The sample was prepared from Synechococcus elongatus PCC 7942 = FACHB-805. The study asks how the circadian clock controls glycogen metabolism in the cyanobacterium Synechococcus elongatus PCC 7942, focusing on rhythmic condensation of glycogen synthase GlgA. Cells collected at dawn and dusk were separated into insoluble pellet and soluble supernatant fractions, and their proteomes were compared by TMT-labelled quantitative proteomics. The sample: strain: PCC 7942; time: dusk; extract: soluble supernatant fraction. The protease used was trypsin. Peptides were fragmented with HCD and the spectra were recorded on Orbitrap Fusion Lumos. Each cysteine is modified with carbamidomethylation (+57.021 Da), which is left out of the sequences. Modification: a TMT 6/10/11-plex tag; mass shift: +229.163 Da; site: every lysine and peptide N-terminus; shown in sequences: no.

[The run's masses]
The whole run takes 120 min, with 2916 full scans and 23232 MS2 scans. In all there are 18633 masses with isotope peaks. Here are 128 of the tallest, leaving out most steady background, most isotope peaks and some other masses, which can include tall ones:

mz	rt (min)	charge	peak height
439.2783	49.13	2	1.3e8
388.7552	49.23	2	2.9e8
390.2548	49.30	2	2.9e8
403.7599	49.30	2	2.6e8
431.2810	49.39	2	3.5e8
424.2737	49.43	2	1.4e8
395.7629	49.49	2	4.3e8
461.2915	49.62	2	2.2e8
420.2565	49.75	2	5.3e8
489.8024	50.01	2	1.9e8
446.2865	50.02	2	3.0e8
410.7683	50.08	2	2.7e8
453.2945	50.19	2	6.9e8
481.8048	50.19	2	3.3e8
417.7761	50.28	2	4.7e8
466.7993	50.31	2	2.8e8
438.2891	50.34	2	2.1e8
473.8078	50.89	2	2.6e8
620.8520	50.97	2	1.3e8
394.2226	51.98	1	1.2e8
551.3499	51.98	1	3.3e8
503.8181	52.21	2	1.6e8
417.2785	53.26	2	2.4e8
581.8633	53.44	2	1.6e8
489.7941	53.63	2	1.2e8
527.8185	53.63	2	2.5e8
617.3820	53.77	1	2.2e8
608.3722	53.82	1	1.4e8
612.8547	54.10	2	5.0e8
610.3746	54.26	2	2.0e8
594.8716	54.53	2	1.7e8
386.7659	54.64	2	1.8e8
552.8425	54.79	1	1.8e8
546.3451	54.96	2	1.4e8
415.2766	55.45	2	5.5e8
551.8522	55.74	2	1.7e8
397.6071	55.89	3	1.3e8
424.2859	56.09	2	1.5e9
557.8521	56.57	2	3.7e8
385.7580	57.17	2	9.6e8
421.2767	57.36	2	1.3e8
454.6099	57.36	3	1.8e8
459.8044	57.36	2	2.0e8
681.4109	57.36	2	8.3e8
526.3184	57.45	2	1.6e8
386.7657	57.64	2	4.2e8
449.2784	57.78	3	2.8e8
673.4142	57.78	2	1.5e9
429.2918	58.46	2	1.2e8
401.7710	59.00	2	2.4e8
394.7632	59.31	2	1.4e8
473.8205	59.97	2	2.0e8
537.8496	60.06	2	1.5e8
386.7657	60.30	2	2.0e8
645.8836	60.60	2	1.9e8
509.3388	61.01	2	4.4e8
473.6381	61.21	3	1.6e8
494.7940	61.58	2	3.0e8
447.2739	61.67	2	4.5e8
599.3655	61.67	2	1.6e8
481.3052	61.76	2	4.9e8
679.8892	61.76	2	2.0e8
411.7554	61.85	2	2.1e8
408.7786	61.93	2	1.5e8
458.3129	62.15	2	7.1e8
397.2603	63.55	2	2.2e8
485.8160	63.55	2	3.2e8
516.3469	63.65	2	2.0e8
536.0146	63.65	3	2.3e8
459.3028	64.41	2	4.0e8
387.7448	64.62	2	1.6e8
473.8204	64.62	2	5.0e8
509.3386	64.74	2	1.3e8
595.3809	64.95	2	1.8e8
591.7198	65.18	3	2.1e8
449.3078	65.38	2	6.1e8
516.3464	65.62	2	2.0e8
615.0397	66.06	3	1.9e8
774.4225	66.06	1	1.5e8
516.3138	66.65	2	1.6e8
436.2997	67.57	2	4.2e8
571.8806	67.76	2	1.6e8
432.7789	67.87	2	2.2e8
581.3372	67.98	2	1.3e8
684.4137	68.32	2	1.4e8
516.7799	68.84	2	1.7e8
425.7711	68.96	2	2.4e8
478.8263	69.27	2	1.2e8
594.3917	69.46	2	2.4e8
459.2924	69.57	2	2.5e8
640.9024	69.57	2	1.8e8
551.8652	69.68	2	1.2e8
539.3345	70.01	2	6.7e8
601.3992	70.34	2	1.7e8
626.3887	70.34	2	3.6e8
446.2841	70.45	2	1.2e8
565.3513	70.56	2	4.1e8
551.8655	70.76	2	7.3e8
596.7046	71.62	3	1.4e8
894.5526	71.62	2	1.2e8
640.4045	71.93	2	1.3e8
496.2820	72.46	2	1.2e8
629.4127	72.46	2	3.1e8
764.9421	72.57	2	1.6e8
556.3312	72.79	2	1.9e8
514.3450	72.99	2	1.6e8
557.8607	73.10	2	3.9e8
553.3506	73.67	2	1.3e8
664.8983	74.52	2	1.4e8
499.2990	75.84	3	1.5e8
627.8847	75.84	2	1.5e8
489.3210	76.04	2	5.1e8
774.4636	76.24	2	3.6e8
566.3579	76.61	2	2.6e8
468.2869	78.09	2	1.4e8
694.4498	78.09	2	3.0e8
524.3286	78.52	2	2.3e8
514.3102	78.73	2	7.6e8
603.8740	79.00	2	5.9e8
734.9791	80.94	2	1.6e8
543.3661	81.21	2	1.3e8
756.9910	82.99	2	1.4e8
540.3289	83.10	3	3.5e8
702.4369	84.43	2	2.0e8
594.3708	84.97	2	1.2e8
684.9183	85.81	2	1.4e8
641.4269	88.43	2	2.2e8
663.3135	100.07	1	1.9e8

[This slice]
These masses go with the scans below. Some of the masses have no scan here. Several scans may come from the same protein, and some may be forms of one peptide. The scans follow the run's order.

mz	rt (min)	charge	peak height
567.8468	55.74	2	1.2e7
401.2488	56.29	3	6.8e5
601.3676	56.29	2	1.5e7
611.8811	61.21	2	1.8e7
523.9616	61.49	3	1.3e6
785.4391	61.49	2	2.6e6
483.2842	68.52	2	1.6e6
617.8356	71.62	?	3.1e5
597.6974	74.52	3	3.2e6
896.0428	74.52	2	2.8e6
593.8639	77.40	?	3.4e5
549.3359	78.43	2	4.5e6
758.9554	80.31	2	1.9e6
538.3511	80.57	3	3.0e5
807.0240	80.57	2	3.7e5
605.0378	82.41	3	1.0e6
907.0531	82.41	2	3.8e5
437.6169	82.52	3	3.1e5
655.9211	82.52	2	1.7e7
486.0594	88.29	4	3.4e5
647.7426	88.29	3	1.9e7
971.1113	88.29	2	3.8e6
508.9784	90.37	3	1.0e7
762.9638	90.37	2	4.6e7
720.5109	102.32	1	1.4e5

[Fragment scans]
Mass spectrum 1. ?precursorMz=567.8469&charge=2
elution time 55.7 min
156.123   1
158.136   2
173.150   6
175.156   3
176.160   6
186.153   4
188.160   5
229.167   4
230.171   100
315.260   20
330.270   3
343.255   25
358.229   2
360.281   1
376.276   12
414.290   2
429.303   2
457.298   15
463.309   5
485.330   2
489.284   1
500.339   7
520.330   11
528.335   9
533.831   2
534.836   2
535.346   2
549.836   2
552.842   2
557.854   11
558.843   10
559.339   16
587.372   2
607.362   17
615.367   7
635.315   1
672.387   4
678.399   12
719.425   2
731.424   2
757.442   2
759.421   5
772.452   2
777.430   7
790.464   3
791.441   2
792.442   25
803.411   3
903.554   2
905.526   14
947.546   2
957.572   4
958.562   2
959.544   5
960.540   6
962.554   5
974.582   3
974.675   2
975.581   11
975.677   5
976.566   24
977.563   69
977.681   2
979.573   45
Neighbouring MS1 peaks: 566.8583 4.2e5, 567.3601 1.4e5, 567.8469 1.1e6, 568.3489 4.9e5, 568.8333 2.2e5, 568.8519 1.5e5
Assignments: 376.276: y1 +K; 463.309: y2 +S; 520.330: y3 +G; 607.362: y4 +S; 678.399: y5 +A; 792.442: y6 +N; 343.255: b1 +L; 457.298: b2 +N; 528.335: b3 +A; 615.367: b4 +S; 672.387: b5 +G; 759.421: b6 +S; 315.260: a1; 429.303: a2; 500.339: a3; 587.372: a4; 731.424: a6; 558.843: precursor-H2O²⁺; 559.339: precursor-NH3²⁺; 230.171: intact tag
Proposed peptide: LNASGSK
Conf.: 0.99

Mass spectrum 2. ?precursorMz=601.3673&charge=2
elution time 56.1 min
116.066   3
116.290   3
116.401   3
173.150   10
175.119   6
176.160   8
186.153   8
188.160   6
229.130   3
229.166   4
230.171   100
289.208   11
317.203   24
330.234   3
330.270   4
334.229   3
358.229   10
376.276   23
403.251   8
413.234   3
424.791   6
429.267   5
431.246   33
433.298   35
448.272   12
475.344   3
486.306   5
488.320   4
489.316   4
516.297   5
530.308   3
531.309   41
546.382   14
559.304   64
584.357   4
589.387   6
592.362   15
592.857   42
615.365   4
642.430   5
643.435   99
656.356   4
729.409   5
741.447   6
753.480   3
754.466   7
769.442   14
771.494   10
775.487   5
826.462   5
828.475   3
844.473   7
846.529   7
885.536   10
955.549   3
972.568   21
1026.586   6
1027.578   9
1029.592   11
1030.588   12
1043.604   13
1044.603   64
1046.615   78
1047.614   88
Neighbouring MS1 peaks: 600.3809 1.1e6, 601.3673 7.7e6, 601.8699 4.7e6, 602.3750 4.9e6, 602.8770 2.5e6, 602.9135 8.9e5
Assignments: 376.276: y1 +K; 433.298: y2 +G; 546.382: y3 +L; 643.435: y4 +P; 771.494: y5 +Q; 885.536: y6 +N; 317.203: b1 +S; 431.246: b2 +N; 559.304: b3 +Q; 656.356: b4 +P; 769.442: b5 +L; 826.462: b6 +G; 754.466: y5-NH3; 413.234: b2-H2O; 289.208: a1; 403.251: a2; 531.309: a3; 741.447: a5; 592.362: precursor-H2O²⁺; 592.857: precursor-NH3²⁺; 230.171: intact tag
Proposed peptide: SNQPLGK
Conf.: 0.99

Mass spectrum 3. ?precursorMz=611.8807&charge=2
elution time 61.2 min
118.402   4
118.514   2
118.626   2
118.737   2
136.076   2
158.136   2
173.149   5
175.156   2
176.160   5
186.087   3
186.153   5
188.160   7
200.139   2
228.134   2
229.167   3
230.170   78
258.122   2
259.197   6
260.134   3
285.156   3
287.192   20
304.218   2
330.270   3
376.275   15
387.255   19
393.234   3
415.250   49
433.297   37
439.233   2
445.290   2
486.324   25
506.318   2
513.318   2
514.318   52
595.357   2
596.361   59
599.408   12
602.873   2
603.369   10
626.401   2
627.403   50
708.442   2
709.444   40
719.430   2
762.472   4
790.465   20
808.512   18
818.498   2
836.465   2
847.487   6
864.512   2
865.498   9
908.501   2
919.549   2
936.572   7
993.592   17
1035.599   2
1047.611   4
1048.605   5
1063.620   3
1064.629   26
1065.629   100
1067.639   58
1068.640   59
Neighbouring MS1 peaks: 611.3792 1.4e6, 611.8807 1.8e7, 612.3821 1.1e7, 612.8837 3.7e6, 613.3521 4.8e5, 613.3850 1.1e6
Assignments: 376.275: y1 +K; 433.297: y2 +G; 596.361: y3 +Y; 709.444: y4 +I; 808.512: y5 +V; 936.572: y6 +Q; 287.192: b1 +G; 415.250: b2 +Q; 514.318: b3 +V; 627.403: b4 +I; 790.465: b5 +Y; 847.487: b6 +G; 919.549: y6-NH3; 259.197: a1; 387.255: a2; 486.324: a3; 599.408: a4; 762.472: a5; 602.873: precursor-H2O²⁺; 603.369: precursor-NH3²⁺; 200.139: internal-QV-CO; 228.134: internal-QV; 136.076: imm Y; 230.170: intact tag
Proposed peptide: GQVIYGK
Conf.: 0.99

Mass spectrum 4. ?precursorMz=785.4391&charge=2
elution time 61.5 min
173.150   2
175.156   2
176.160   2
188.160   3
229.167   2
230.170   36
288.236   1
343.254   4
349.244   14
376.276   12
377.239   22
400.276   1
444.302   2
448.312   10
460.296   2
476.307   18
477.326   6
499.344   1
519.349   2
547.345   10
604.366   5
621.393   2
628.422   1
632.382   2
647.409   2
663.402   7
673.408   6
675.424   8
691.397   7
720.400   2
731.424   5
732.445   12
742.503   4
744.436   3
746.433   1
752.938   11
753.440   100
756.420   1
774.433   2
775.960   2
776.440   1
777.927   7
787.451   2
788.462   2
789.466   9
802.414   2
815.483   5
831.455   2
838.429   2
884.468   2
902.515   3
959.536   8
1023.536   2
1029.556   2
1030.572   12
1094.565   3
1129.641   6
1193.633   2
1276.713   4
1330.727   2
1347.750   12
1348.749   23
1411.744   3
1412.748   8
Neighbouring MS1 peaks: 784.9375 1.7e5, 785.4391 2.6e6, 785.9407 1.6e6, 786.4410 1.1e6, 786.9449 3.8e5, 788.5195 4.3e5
Assignments: 376.276: y1 +K; 477.326: y2 +T; 675.424: y4 +PT; 732.445: y5 +G; 1023.536: y8 +GSM(+15.99); 1094.565: y9 +A; 1193.633: y10 +V; 377.239: b1 +F; 476.307: b2 +V; 547.345: b3 +A; 604.366: b4 +G; 691.397: b5 +S; 838.429: b6 +M(+15.99); 460.296: y2-NH3; 815.483: y6-CH4SO; 902.515: y7-CH4SO; 959.536: y8-CH4SO; 1030.572: y9-CH4SO; 1129.641: y10-CH4SO; 774.433: b6-CH4SO; 831.455: b7-CH4SO; 1029.556: b9-CH4SO; 349.244: a1; 448.312: a2; 519.349: a3; 663.402: a5; 753.440: precursor-CH4SO²⁺; 776.440: precursor-H2O²⁺; 230.170: intact tag
Proposed peptide: FVAGSM(+15.99)GPTTK
Conf.: 0.99

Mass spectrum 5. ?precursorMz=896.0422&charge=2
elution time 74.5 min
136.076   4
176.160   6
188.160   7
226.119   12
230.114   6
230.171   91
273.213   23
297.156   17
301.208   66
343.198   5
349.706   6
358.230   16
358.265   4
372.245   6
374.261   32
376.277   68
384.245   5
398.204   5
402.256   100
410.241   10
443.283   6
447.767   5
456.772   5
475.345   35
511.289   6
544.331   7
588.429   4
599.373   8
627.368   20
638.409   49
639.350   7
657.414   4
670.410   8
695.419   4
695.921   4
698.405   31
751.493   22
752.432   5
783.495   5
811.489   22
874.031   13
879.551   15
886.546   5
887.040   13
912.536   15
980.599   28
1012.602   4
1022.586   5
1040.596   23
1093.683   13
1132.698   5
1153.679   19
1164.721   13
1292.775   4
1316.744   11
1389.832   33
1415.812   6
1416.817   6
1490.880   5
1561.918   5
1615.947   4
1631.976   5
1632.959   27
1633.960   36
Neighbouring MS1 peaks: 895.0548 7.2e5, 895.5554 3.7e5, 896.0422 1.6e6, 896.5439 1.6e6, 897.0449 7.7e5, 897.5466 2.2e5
Assignments: 376.277: y1 +K; 475.345: y2 +V; 638.409: y3 +Y; 751.493: y4 +I; 879.551: y5 +Q; 980.599: y6 +T; 1093.683: y7 +L; 1164.721: y8 +A; 1292.775: y9 +Q; 1389.832: y10 +P; 695.419: y10²⁺; 1490.880: y11 +T; 301.208: b1 +A; 402.256: b2 +T; 627.368: b4 +PQ; 698.405: b5 +A; 811.489: b6 +L; 912.536: b7 +T; 1040.596: b8 +Q; 1153.679: b9 +I; 1316.744: b10 +Y; 1415.812: b11 +V; 358.265: y1-H2O; 384.245: b2-H2O; 1022.586: b8-H2O; 273.213: a1; 374.261: a2; 599.373: a4; 670.410: a5; 783.495: a6; 1012.602: a8; 887.040: precursor-H2O²⁺; 226.119: internal-PQ; 230.114: internal-TQ; 297.156: internal-PQA; 343.198: internal-LTQ; 398.204: internal-TPQA; 410.241: internal-PQAL; 511.289: internal-PQALT; 639.350: internal-PQALTQ; 136.076: imm Y; 230.171: intact tag; 695.921: y10²⁺+i; 1416.817: b11+i
Proposed peptide: ATPQALTQIYVK
Conf.: 0.99
Probable second peptide in the scan: AAATISANSALIVK (2+, m/z 894.55): 372.245: b2; 443.283: b3; 544.331: b4; 588.429: y3; 657.414: b5

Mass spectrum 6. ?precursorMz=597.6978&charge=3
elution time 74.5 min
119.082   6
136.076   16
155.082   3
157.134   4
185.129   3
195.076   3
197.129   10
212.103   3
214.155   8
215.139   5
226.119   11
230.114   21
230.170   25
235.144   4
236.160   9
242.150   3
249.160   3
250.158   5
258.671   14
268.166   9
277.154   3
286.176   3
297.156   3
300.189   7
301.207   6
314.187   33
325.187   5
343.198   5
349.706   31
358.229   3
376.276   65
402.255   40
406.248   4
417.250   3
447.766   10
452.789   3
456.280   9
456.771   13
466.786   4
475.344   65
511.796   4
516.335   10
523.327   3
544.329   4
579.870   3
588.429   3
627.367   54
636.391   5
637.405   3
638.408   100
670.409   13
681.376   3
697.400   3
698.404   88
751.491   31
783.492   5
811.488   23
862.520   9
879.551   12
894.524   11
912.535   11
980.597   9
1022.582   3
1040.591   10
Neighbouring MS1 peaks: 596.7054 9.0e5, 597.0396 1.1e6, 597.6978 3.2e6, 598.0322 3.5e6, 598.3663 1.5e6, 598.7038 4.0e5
The same neutral mass as scan 5, in a different charge state and at about the same time. Shared peaks include scan 5's b7, b8, y1, y2, y3, y4, y5 and y6.
Assignments: 376.276: y1 +K; 475.344: y2 +V; 638.408: y3 +Y; 751.491: y4 +I; 879.551: y5 +Q; 980.597: y6 +T; 301.207: b1 +A; 402.255: b2 +T; 627.367: b4 +PQ; 698.404: b5 +A; 811.488: b6 +L; 912.535: b7 +T; 1040.591: b8 +Q; 862.520: y5-NH3; 681.376: b5-NH3; 894.524: b7-H2O; 1022.582: b8-H2O; 670.409: a5; 783.492: a6; 157.134: internal-AL-CO; 185.129: internal-AL; 197.129: internal-LT-H2O; 212.103: internal-TQ-H2O; 214.155: internal-QI-CO; 215.139: internal-LT; 226.119: internal-PQ; 230.114: internal-TQ; 242.150: internal-QI; 249.160: internal-IY-CO; 268.166: internal-ALT-H2O; 277.154: internal-IY; 286.176: internal-ALT; 297.156: internal-PQA; 325.187: internal-LTQ-H2O; 343.198: internal-LTQ; 456.280: internal-LTQI; 136.076: imm Y; 230.170: intact tag
Proposed peptide: ATPQALTQIYVK
Conf.: 0.99

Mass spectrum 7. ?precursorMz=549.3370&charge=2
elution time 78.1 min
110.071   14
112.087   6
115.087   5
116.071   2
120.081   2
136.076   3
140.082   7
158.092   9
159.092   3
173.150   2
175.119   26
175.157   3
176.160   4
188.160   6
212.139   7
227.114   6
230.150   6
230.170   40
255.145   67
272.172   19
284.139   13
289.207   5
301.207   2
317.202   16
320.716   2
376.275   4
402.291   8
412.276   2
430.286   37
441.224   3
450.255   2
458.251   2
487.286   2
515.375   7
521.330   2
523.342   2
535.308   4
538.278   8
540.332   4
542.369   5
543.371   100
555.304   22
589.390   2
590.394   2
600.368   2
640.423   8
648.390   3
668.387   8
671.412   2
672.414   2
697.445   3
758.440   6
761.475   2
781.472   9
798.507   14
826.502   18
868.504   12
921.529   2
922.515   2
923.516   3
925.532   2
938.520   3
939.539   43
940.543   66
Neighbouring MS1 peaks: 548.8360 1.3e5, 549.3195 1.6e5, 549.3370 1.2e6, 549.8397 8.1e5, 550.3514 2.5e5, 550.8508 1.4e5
Assignments: 175.119: y1 +R; 272.172: y2 +P; 458.251: y3 +W; 555.304: y4 +P; 668.387: y5 +L; 781.472: y6 +L; 317.202: b1 +S; 430.286: b2 +L; 543.371: b3 +L; 640.423: b4 +P; 826.502: b5 +W; 158.092: y1-NH3; 255.145: y2-NH3; 441.224: y3-NH3; 538.278: y4-NH3; 412.276: b2-H2O; 289.207: a1; 402.291: a2; 515.375: a3; 798.507: a5; 540.332: precursor-H2O²⁺; 284.139: internal-PW; 112.087: imm R-NH3; 159.092: imm W; 230.170: intact tag
Proposed peptide: SLLPWPR
Conf.: 0.99

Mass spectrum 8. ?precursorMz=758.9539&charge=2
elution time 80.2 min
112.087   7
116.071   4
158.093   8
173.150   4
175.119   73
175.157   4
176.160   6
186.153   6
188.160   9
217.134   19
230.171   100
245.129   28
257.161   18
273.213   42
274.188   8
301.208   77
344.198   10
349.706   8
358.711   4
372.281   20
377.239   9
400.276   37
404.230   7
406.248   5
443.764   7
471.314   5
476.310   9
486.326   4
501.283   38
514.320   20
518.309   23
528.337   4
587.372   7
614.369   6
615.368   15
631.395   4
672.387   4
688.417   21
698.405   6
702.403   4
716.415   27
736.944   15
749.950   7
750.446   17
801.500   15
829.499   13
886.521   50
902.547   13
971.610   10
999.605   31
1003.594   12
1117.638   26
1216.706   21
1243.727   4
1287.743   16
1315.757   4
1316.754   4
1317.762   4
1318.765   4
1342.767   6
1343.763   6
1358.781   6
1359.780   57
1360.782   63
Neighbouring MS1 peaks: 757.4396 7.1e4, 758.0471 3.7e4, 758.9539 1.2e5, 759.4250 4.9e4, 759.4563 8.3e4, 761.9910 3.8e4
Assignments: 175.119: y1 +R; 274.188: y2 +V; 518.309: y4 +PF; 631.395: y5 +L; 688.417: y6 +G; 801.500: y7 +I; 902.547: y8 +T; 1003.594: y9 +T; 1117.638: y10 +N; 1216.706: y11 +V; 301.208: b1 +A; 400.276: b2 +V; 514.320: b3 +N; 615.368: b4 +T; 716.415: b5 +T; 829.499: b6 +I; 886.521: b7 +G; 999.605: b8 +L; 1243.727: b10 +PF; 158.093: y1-NH3; 257.161: y2-NH3; 404.230: y3-NH3; 501.283: y4-NH3; 614.369: y5-NH3; 698.405: b5-H2O; 273.213: a1; 372.281: a2; 486.326: a3; 587.372: a4; 971.610: a8; 749.950: precursor-H2O²⁺; 750.446: precursor-NH3²⁺; 217.134: internal-PF-CO; 245.129: internal-PF; 344.198: internal-PFV; 112.087: imm R-NH3; 230.171: intact tag
Proposed peptide: AVNTTIGLPFVR
Conf.: 0.99

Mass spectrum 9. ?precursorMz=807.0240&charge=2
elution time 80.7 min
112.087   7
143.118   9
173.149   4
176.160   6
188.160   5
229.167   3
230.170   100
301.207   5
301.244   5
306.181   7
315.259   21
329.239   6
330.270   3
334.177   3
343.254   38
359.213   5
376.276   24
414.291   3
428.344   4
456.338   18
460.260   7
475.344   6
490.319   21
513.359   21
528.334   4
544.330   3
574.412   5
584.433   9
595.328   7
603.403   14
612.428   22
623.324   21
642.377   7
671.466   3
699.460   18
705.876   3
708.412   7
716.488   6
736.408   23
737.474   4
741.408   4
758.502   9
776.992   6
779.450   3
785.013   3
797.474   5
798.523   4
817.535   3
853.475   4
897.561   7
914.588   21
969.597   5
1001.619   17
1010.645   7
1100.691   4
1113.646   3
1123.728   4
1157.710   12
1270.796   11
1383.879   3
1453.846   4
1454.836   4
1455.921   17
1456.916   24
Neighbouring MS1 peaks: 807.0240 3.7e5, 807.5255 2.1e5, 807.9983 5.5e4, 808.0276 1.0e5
Assignments: 376.276: y1 +K; 490.319: y2 +N; 603.403: y3 +I; 716.488: y4 +L; 817.535: y5 +T; 914.588: y6 +P; 1001.619: y7 +S; 1100.691: y8 +V; 1157.710: y9 +G; 1270.796: y10 +L; 343.254: b1 +L; 456.338: b2 +L; 513.359: b3 +G; 612.428: b4 +V; 699.460: b5 +S; 897.561: b7 +PT; 1010.645: b8 +L; 1123.728: b9 +I; 315.259: a1; 428.344: a2; 584.433: a4; 671.466: a5; 230.170: intact tag
Proposed peptide: LLGVSPTLINK
Conf.: 0.99

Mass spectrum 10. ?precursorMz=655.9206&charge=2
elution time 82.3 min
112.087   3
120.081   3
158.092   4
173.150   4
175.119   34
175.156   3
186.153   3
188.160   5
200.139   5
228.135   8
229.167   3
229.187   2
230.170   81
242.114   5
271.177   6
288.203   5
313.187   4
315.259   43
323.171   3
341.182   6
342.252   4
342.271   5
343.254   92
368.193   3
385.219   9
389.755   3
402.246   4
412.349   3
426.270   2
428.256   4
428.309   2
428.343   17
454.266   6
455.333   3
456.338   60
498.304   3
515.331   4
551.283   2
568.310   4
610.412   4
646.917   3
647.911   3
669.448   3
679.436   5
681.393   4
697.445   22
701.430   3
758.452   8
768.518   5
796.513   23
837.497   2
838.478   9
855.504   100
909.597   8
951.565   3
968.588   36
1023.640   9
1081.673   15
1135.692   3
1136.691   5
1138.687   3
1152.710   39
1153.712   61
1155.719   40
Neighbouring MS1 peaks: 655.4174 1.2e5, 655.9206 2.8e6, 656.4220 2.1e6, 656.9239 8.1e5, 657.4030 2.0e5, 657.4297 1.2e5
Assignments: 175.119: y1 +R; 288.203: y2 +L; 402.246: y3 +N; 515.331: y4 +L; 701.430: y6 +SV; 758.452: y7 +G; 855.504: y8 +P; 428.256: y8²⁺; 968.588: y9 +L; 343.254: b1 +L; 456.338: b2 +L; 610.412: b4 +PG; 697.445: b5 +S; 796.513: b6 +V; 909.597: b7 +L; 1023.640: b8 +N; 158.092: y1-NH3; 271.177: y2-NH3; 385.219: y3-NH3; 498.304: y4-NH3; 837.497: y8-H2O; 838.478: y8-NH3; 951.565: y9-NH3; 679.436: b5-H2O; 315.259: a1; 428.343: a2; 669.448: a5; 768.518: a6; 646.917: precursor-H2O²⁺; 200.139: internal-LN-CO; 228.135: internal-LN; 242.114: internal-PGS; 341.182: internal-PGSV; 454.266: internal-PGSVL; 568.310: internal-PGSVLN; 112.087: imm R-NH3; 230.170: intact tag
Proposed peptide: LLPGSVLNLR
Conf.: 0.99

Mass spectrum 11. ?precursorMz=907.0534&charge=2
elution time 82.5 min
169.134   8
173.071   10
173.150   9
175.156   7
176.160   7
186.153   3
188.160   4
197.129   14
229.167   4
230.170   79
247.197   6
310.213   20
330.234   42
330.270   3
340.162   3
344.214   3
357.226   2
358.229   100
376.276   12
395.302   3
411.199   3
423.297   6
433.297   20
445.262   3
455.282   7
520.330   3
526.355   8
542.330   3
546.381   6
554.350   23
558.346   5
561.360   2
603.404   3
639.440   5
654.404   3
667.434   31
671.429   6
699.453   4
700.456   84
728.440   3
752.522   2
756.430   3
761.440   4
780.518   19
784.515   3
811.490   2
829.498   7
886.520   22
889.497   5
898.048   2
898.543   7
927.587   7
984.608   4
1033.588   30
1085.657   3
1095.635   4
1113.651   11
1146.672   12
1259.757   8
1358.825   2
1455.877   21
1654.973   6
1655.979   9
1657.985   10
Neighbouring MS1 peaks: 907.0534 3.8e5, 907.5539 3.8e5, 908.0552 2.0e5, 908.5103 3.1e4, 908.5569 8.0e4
Assignments: 376.276: y1 +K; 433.297: y2 +G; 546.381: y3 +L; 603.404: y4 +G; 700.456: y5 +P; 829.498: y6 +E; 886.520: y7 +G; 1033.588: y8 +F; 1146.672: y9 +I; 1259.757: y10 +L; 1358.825: y11 +V; 1455.877: y12 +P; 728.440: y12²⁺; 358.229: b1 +Q; 455.282: b2 +P; 554.350: b3 +V; 667.434: b4 +L; 780.518: b5 +I; 927.587: b6 +F; 984.608: b7 +G; 1113.651: b8 +E; 811.490: y6-H2O; 1095.635: b8-H2O; 330.234: a1; 526.355: a3; 639.440: a4; 752.522: a5; 1085.657: a8; 898.048: precursor-H2O²⁺; 898.543: precursor-NH3²⁺; 169.134: internal-PV-CO; 197.129: internal-PV; 310.213: internal-PVL; 423.297: internal-PVLI; 230.170: intact tag
Proposed peptide: QPVLIFGEPGLGK
Conf.: 0.99

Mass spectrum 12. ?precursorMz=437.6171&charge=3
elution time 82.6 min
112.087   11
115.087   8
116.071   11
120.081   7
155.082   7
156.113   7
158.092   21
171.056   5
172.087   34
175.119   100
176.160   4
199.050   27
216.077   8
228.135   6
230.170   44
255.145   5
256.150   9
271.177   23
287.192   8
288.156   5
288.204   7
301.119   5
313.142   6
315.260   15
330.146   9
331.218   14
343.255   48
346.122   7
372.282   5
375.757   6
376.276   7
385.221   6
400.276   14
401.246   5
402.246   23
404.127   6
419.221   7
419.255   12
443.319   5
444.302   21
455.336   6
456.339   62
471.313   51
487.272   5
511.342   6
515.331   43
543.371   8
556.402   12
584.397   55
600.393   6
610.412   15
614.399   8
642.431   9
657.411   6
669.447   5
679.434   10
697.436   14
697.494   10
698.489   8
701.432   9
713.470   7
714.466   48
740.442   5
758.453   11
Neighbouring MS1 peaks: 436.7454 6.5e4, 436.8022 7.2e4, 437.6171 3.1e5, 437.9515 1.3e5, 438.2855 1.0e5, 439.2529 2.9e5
Same neutral mass as scan 10, at another charge and at about the same time. Shared peaks include scan 10's b2, b4, y1, y2, y3, y4, y6 and y7.
Assignments: 175.119: y1 +R; 288.204: y2 +L; 402.246: y3 +N; 515.331: y4 +L; 614.399: y5 +V; 701.432: y6 +S; 758.453: y7 +G; 343.255: b1 +L; 456.339: b2 +L; 610.412: b4 +PG; 158.092: y1-NH3; 271.177: y2-NH3; 385.221: y3-NH3; 740.442: y7-H2O; 419.255: y8-H2O²⁺; 679.434: b5-H2O; 315.260: a1; 155.082: internal-PG; 228.135: internal-LN; 112.087: imm R-NH3; 230.170: intact tag
Proposed peptide: LLPGSVLNLR
Conf.: 0.99

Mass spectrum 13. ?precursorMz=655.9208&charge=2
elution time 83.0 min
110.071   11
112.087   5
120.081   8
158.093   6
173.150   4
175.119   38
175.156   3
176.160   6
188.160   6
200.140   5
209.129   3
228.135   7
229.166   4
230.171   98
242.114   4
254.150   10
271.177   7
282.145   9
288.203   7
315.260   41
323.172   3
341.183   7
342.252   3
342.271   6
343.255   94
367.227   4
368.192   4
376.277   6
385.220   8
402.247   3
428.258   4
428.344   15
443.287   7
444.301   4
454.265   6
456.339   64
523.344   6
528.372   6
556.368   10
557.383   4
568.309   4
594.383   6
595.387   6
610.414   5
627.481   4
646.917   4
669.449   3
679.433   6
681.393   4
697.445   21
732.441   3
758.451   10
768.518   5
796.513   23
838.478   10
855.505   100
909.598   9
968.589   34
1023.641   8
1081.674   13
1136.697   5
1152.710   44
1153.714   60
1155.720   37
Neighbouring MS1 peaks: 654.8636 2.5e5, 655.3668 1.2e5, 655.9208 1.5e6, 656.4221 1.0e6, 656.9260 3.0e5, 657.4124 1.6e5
Same precursor as scan 10. Recurring here: that scan's b8, y1, y2, y3, y7, y8, y8²⁺ and y9.
Assignments: 175.119: y1 +R; 288.203: y2 +L; 402.247: y3 +N; 758.451: y7; 855.505: y8 +P; 428.258: y8²⁺; 968.589: y9 +L; 343.255: b1 +L; 456.339: b2 +L; 610.414: b4 +PG; 697.445: b5 +S; 796.513: b6 +V; 909.598: b7 +L; 1023.641: b8 +N; 158.093: y1-NH3; 271.177: y2-NH3; 385.220: y3-NH3; 838.478: y8-NH3; 679.433: b5-H2O; 315.260: a1; 428.344: a2; 669.449: a5; 768.518: a6; 646.917: precursor-H2O²⁺; 200.140: internal-LN-CO; 228.135: internal-LN; 242.114: internal-PGS; 341.183: internal-PGSV; 454.265: internal-PGSVL; 568.309: internal-PGSVLN; 112.087: imm R-NH3; 230.171: intact tag
Proposed peptide: LLPGSVLNLR
Conf.: 0.99

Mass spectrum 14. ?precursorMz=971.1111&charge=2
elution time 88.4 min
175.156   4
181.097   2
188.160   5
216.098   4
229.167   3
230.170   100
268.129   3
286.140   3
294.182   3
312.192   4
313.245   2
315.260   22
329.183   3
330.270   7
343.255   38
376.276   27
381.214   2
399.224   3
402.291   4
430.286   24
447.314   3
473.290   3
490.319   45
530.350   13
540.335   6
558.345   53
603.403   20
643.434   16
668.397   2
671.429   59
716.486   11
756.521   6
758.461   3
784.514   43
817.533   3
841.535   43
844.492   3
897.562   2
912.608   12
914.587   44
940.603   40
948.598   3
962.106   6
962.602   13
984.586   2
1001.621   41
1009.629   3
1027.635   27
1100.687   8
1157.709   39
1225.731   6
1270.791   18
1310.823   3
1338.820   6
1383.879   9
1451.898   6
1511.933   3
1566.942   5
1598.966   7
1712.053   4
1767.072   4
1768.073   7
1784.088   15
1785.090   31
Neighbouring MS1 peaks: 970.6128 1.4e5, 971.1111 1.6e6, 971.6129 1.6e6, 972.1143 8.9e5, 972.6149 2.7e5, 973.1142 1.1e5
Compared with scan 9, the neutral mass is about 328.17 Da heavier. Recurring here: scan 9's y3, y4, y5, y6, y7, y8, y9 and y10. Shifted by that mass: scan 9's b2 to 784.514 (b5 here), b3 to 841.535 (b6 here), b4 to 940.603 (b7 here), b5 to 1027.635 (b8 here), b7 to 1225.731 (b10 here).
Assignments: 376.276: y1 +K; 490.319: y2 +N; 603.403: y3 +I; 716.486: y4 +L; 817.533: y5 +T; 914.587: y6 +P; 1001.621: y7 +S; 1100.687: y8 +V; 1157.709: y9 +G; 1270.791: y10 +L; 1383.879: y11 +L; 1511.933: y12 +Q; 1598.966: y13 +S; 343.255: b1 +L; 430.286: b2 +S; 558.345: b3 +Q; 671.429: b4 +L; 784.514: b5 +L; 841.535: b6 +G; 940.603: b7 +V; 1027.635: b8 +S; 1225.731: b10 +PT; 1338.820: b11 +L; 1451.898: b12 +I; 473.290: y2-NH3; 897.562: y6-NH3; 984.586: y7-NH3; 540.335: b3-H2O; 1009.629: b8-H2O; 315.260: a1; 402.291: a2; 530.350: a3; 643.434: a4; 756.521: a5; 912.608: a7; 1310.823: a11; 962.106: precursor-H2O²⁺; 962.602: precursor-NH3²⁺; 216.098: internal-SQ; 268.129: internal-SPT-H2O; 286.140: internal-SPT; 294.182: internal-PTL-H2O; 312.192: internal-PTL; 329.183: internal-SQL; 399.224: internal-SPTL; 230.170: intact tag
Proposed peptide: LSQLLGVSPTLINK
Conf.: 0.99

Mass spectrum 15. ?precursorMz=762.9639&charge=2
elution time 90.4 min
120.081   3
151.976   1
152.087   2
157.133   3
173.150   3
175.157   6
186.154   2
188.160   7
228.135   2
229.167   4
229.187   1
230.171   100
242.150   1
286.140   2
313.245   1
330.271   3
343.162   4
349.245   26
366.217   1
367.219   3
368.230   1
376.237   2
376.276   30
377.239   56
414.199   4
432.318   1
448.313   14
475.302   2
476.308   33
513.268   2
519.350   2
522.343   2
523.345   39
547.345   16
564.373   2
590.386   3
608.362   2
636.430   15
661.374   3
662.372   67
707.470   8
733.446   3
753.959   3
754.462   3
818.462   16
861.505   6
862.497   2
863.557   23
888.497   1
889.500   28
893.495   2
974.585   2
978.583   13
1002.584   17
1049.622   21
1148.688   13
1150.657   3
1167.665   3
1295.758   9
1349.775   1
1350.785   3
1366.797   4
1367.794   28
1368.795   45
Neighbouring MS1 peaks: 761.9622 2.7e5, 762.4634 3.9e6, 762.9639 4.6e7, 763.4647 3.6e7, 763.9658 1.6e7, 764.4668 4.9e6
Assignments: 376.276: y1 +K; 523.345: y2 +F; 636.430: y3 +I; 707.470: y4 +A; 863.557: y6 +VG; 978.583: y7 +D; 1049.622: y8 +A; 1148.688: y9 +V; 377.239: b1 +F; 476.308: b2 +V; 547.345: b3 +A; 662.372: b4 +D; 818.462: b6 +VG; 889.500: b7 +A; 1002.584: b8 +I; 349.245: a1; 448.313: a2; 519.350: a3; 861.505: a7; 974.585: a8; 753.959: precursor-H2O²⁺; 228.135: internal-VGA; 242.150: internal-GAI; 286.140: internal-VAD; 343.162: internal-ADVG; 120.081: imm F; 230.171: intact tag; 754.462: precursor-H2O²⁺+i; 862.497: a7+i
Proposed peptide: FVADVGAIFK
Conf.: 0.99

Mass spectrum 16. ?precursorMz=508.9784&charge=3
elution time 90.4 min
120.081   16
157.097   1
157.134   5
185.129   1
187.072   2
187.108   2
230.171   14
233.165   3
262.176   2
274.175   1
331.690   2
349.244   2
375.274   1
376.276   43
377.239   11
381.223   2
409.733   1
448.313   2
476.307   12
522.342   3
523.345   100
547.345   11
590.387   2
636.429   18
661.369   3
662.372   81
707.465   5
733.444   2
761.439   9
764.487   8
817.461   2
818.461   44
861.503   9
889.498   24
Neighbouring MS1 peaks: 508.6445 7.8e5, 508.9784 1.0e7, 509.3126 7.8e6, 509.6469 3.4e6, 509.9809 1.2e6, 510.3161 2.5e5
Same neutral mass as scan 15, at another charge and at about the same time. Recurring here: that scan's b3, b4, b6, b7, y1, y2, y3 and y4.
Assignments: 376.276: y1 +K; 523.345: y2 +F; 262.176: y2²⁺; 636.429: y3 +I; 707.465: y4 +A; 764.487: y5 +G; 377.239: b1 +F; 476.307: b2 +V; 547.345: b3 +A; 662.372: b4 +D; 761.439: b5 +V; 818.461: b6 +G; 889.498: b7 +A; 349.244: a1; 448.313: a2; 733.444: a5; 861.503: a7; 157.097: internal-VG; 157.134: internal-AI-CO; 185.129: internal-AI; 187.072: internal-AD; 120.081: imm F; 230.171: intact tag
Proposed peptide: FVADVGAIFK
Conf.: 0.99

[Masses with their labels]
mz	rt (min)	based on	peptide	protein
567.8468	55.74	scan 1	LNASGSK	Methionine synthase (Q31NG7)
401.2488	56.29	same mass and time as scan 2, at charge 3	SNQPLGK	Tic22-like (Q31M27)
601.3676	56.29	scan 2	SNQPLGK	Tic22-like (Q31M27)
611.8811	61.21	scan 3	GQVIYGK	Methionine synthase (Q31NG7)
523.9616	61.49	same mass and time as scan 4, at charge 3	FVAGSM(+15.99)GPTTK	Methionine synthase (Q31NG7)
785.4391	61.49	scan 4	FVAGSM(+15.99)GPTTK	Methionine synthase (Q31NG7)
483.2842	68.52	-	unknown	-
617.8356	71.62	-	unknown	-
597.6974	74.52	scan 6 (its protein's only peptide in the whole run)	ATPQALTQIYVK	Hydrophobe/amphiphile efflux-1 HAE1 (Q31KM0) (rests on one peptide)
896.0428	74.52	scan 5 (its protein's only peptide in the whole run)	ATPQALTQIYVK	Hydrophobe/amphiphile efflux-1 HAE1 (Q31KM0) (rests on one peptide)
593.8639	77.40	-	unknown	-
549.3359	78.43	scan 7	SLLPWPR	Nitrogen assimilation regulatory protein (Q31N12)
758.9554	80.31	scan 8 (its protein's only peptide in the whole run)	AVNTTIGLPFVR	pdxA (rests on one peptide)
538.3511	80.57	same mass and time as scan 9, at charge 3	LLGVSPTLINK	Transcriptional regulator, XRE family (Q31S60)
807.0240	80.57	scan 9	LLGVSPTLINK	Transcriptional regulator, XRE family (Q31S60)
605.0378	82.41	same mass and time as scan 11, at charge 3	QPVLIFGEPGLGK	Nitrogen assimilation regulatory protein (Q31N12)
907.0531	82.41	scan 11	QPVLIFGEPGLGK	Nitrogen assimilation regulatory protein (Q31N12)
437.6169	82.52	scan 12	LLPGSVLNLR	Nitrogen assimilation regulatory protein (Q31N12)
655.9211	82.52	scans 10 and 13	LLPGSVLNLR	Nitrogen assimilation regulatory protein (Q31N12)
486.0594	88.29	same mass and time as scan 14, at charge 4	LSQLLGVSPTLINK	Transcriptional regulator, XRE family (Q31S60)
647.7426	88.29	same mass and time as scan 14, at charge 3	LSQLLGVSPTLINK	Transcriptional regulator, XRE family (Q31S60)
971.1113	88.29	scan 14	LSQLLGVSPTLINK	Transcriptional regulator, XRE family (Q31S60)
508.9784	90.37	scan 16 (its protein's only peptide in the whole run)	FVADVGAIFK	rpsA (rests on one peptide)
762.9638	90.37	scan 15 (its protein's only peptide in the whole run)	FVADVGAIFK	rpsA (rests on one peptide)
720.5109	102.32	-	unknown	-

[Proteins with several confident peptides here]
- Scans 1, 3 and 4: 3 peptides of Methionine synthase (Synpcc7942_1372, Q31NG7). These scans cover residues 119-129, 359-365 and 845-851 of its 1190 residues.
- Scans 7, 10, 11, 12 and 13: 3 peptides of Nitrogen assimilation regulatory protein (Synpcc7942_1527, Q31N12). These scans cover residues 73-82, 185-197 and 498-504 of its 838 residues.
- Scans 9 and 14: 2 peptides of Transcriptional regulator, XRE family (Synpcc7942_0077, Q31S60). These scans cover residues 48-61 of its 229 residues.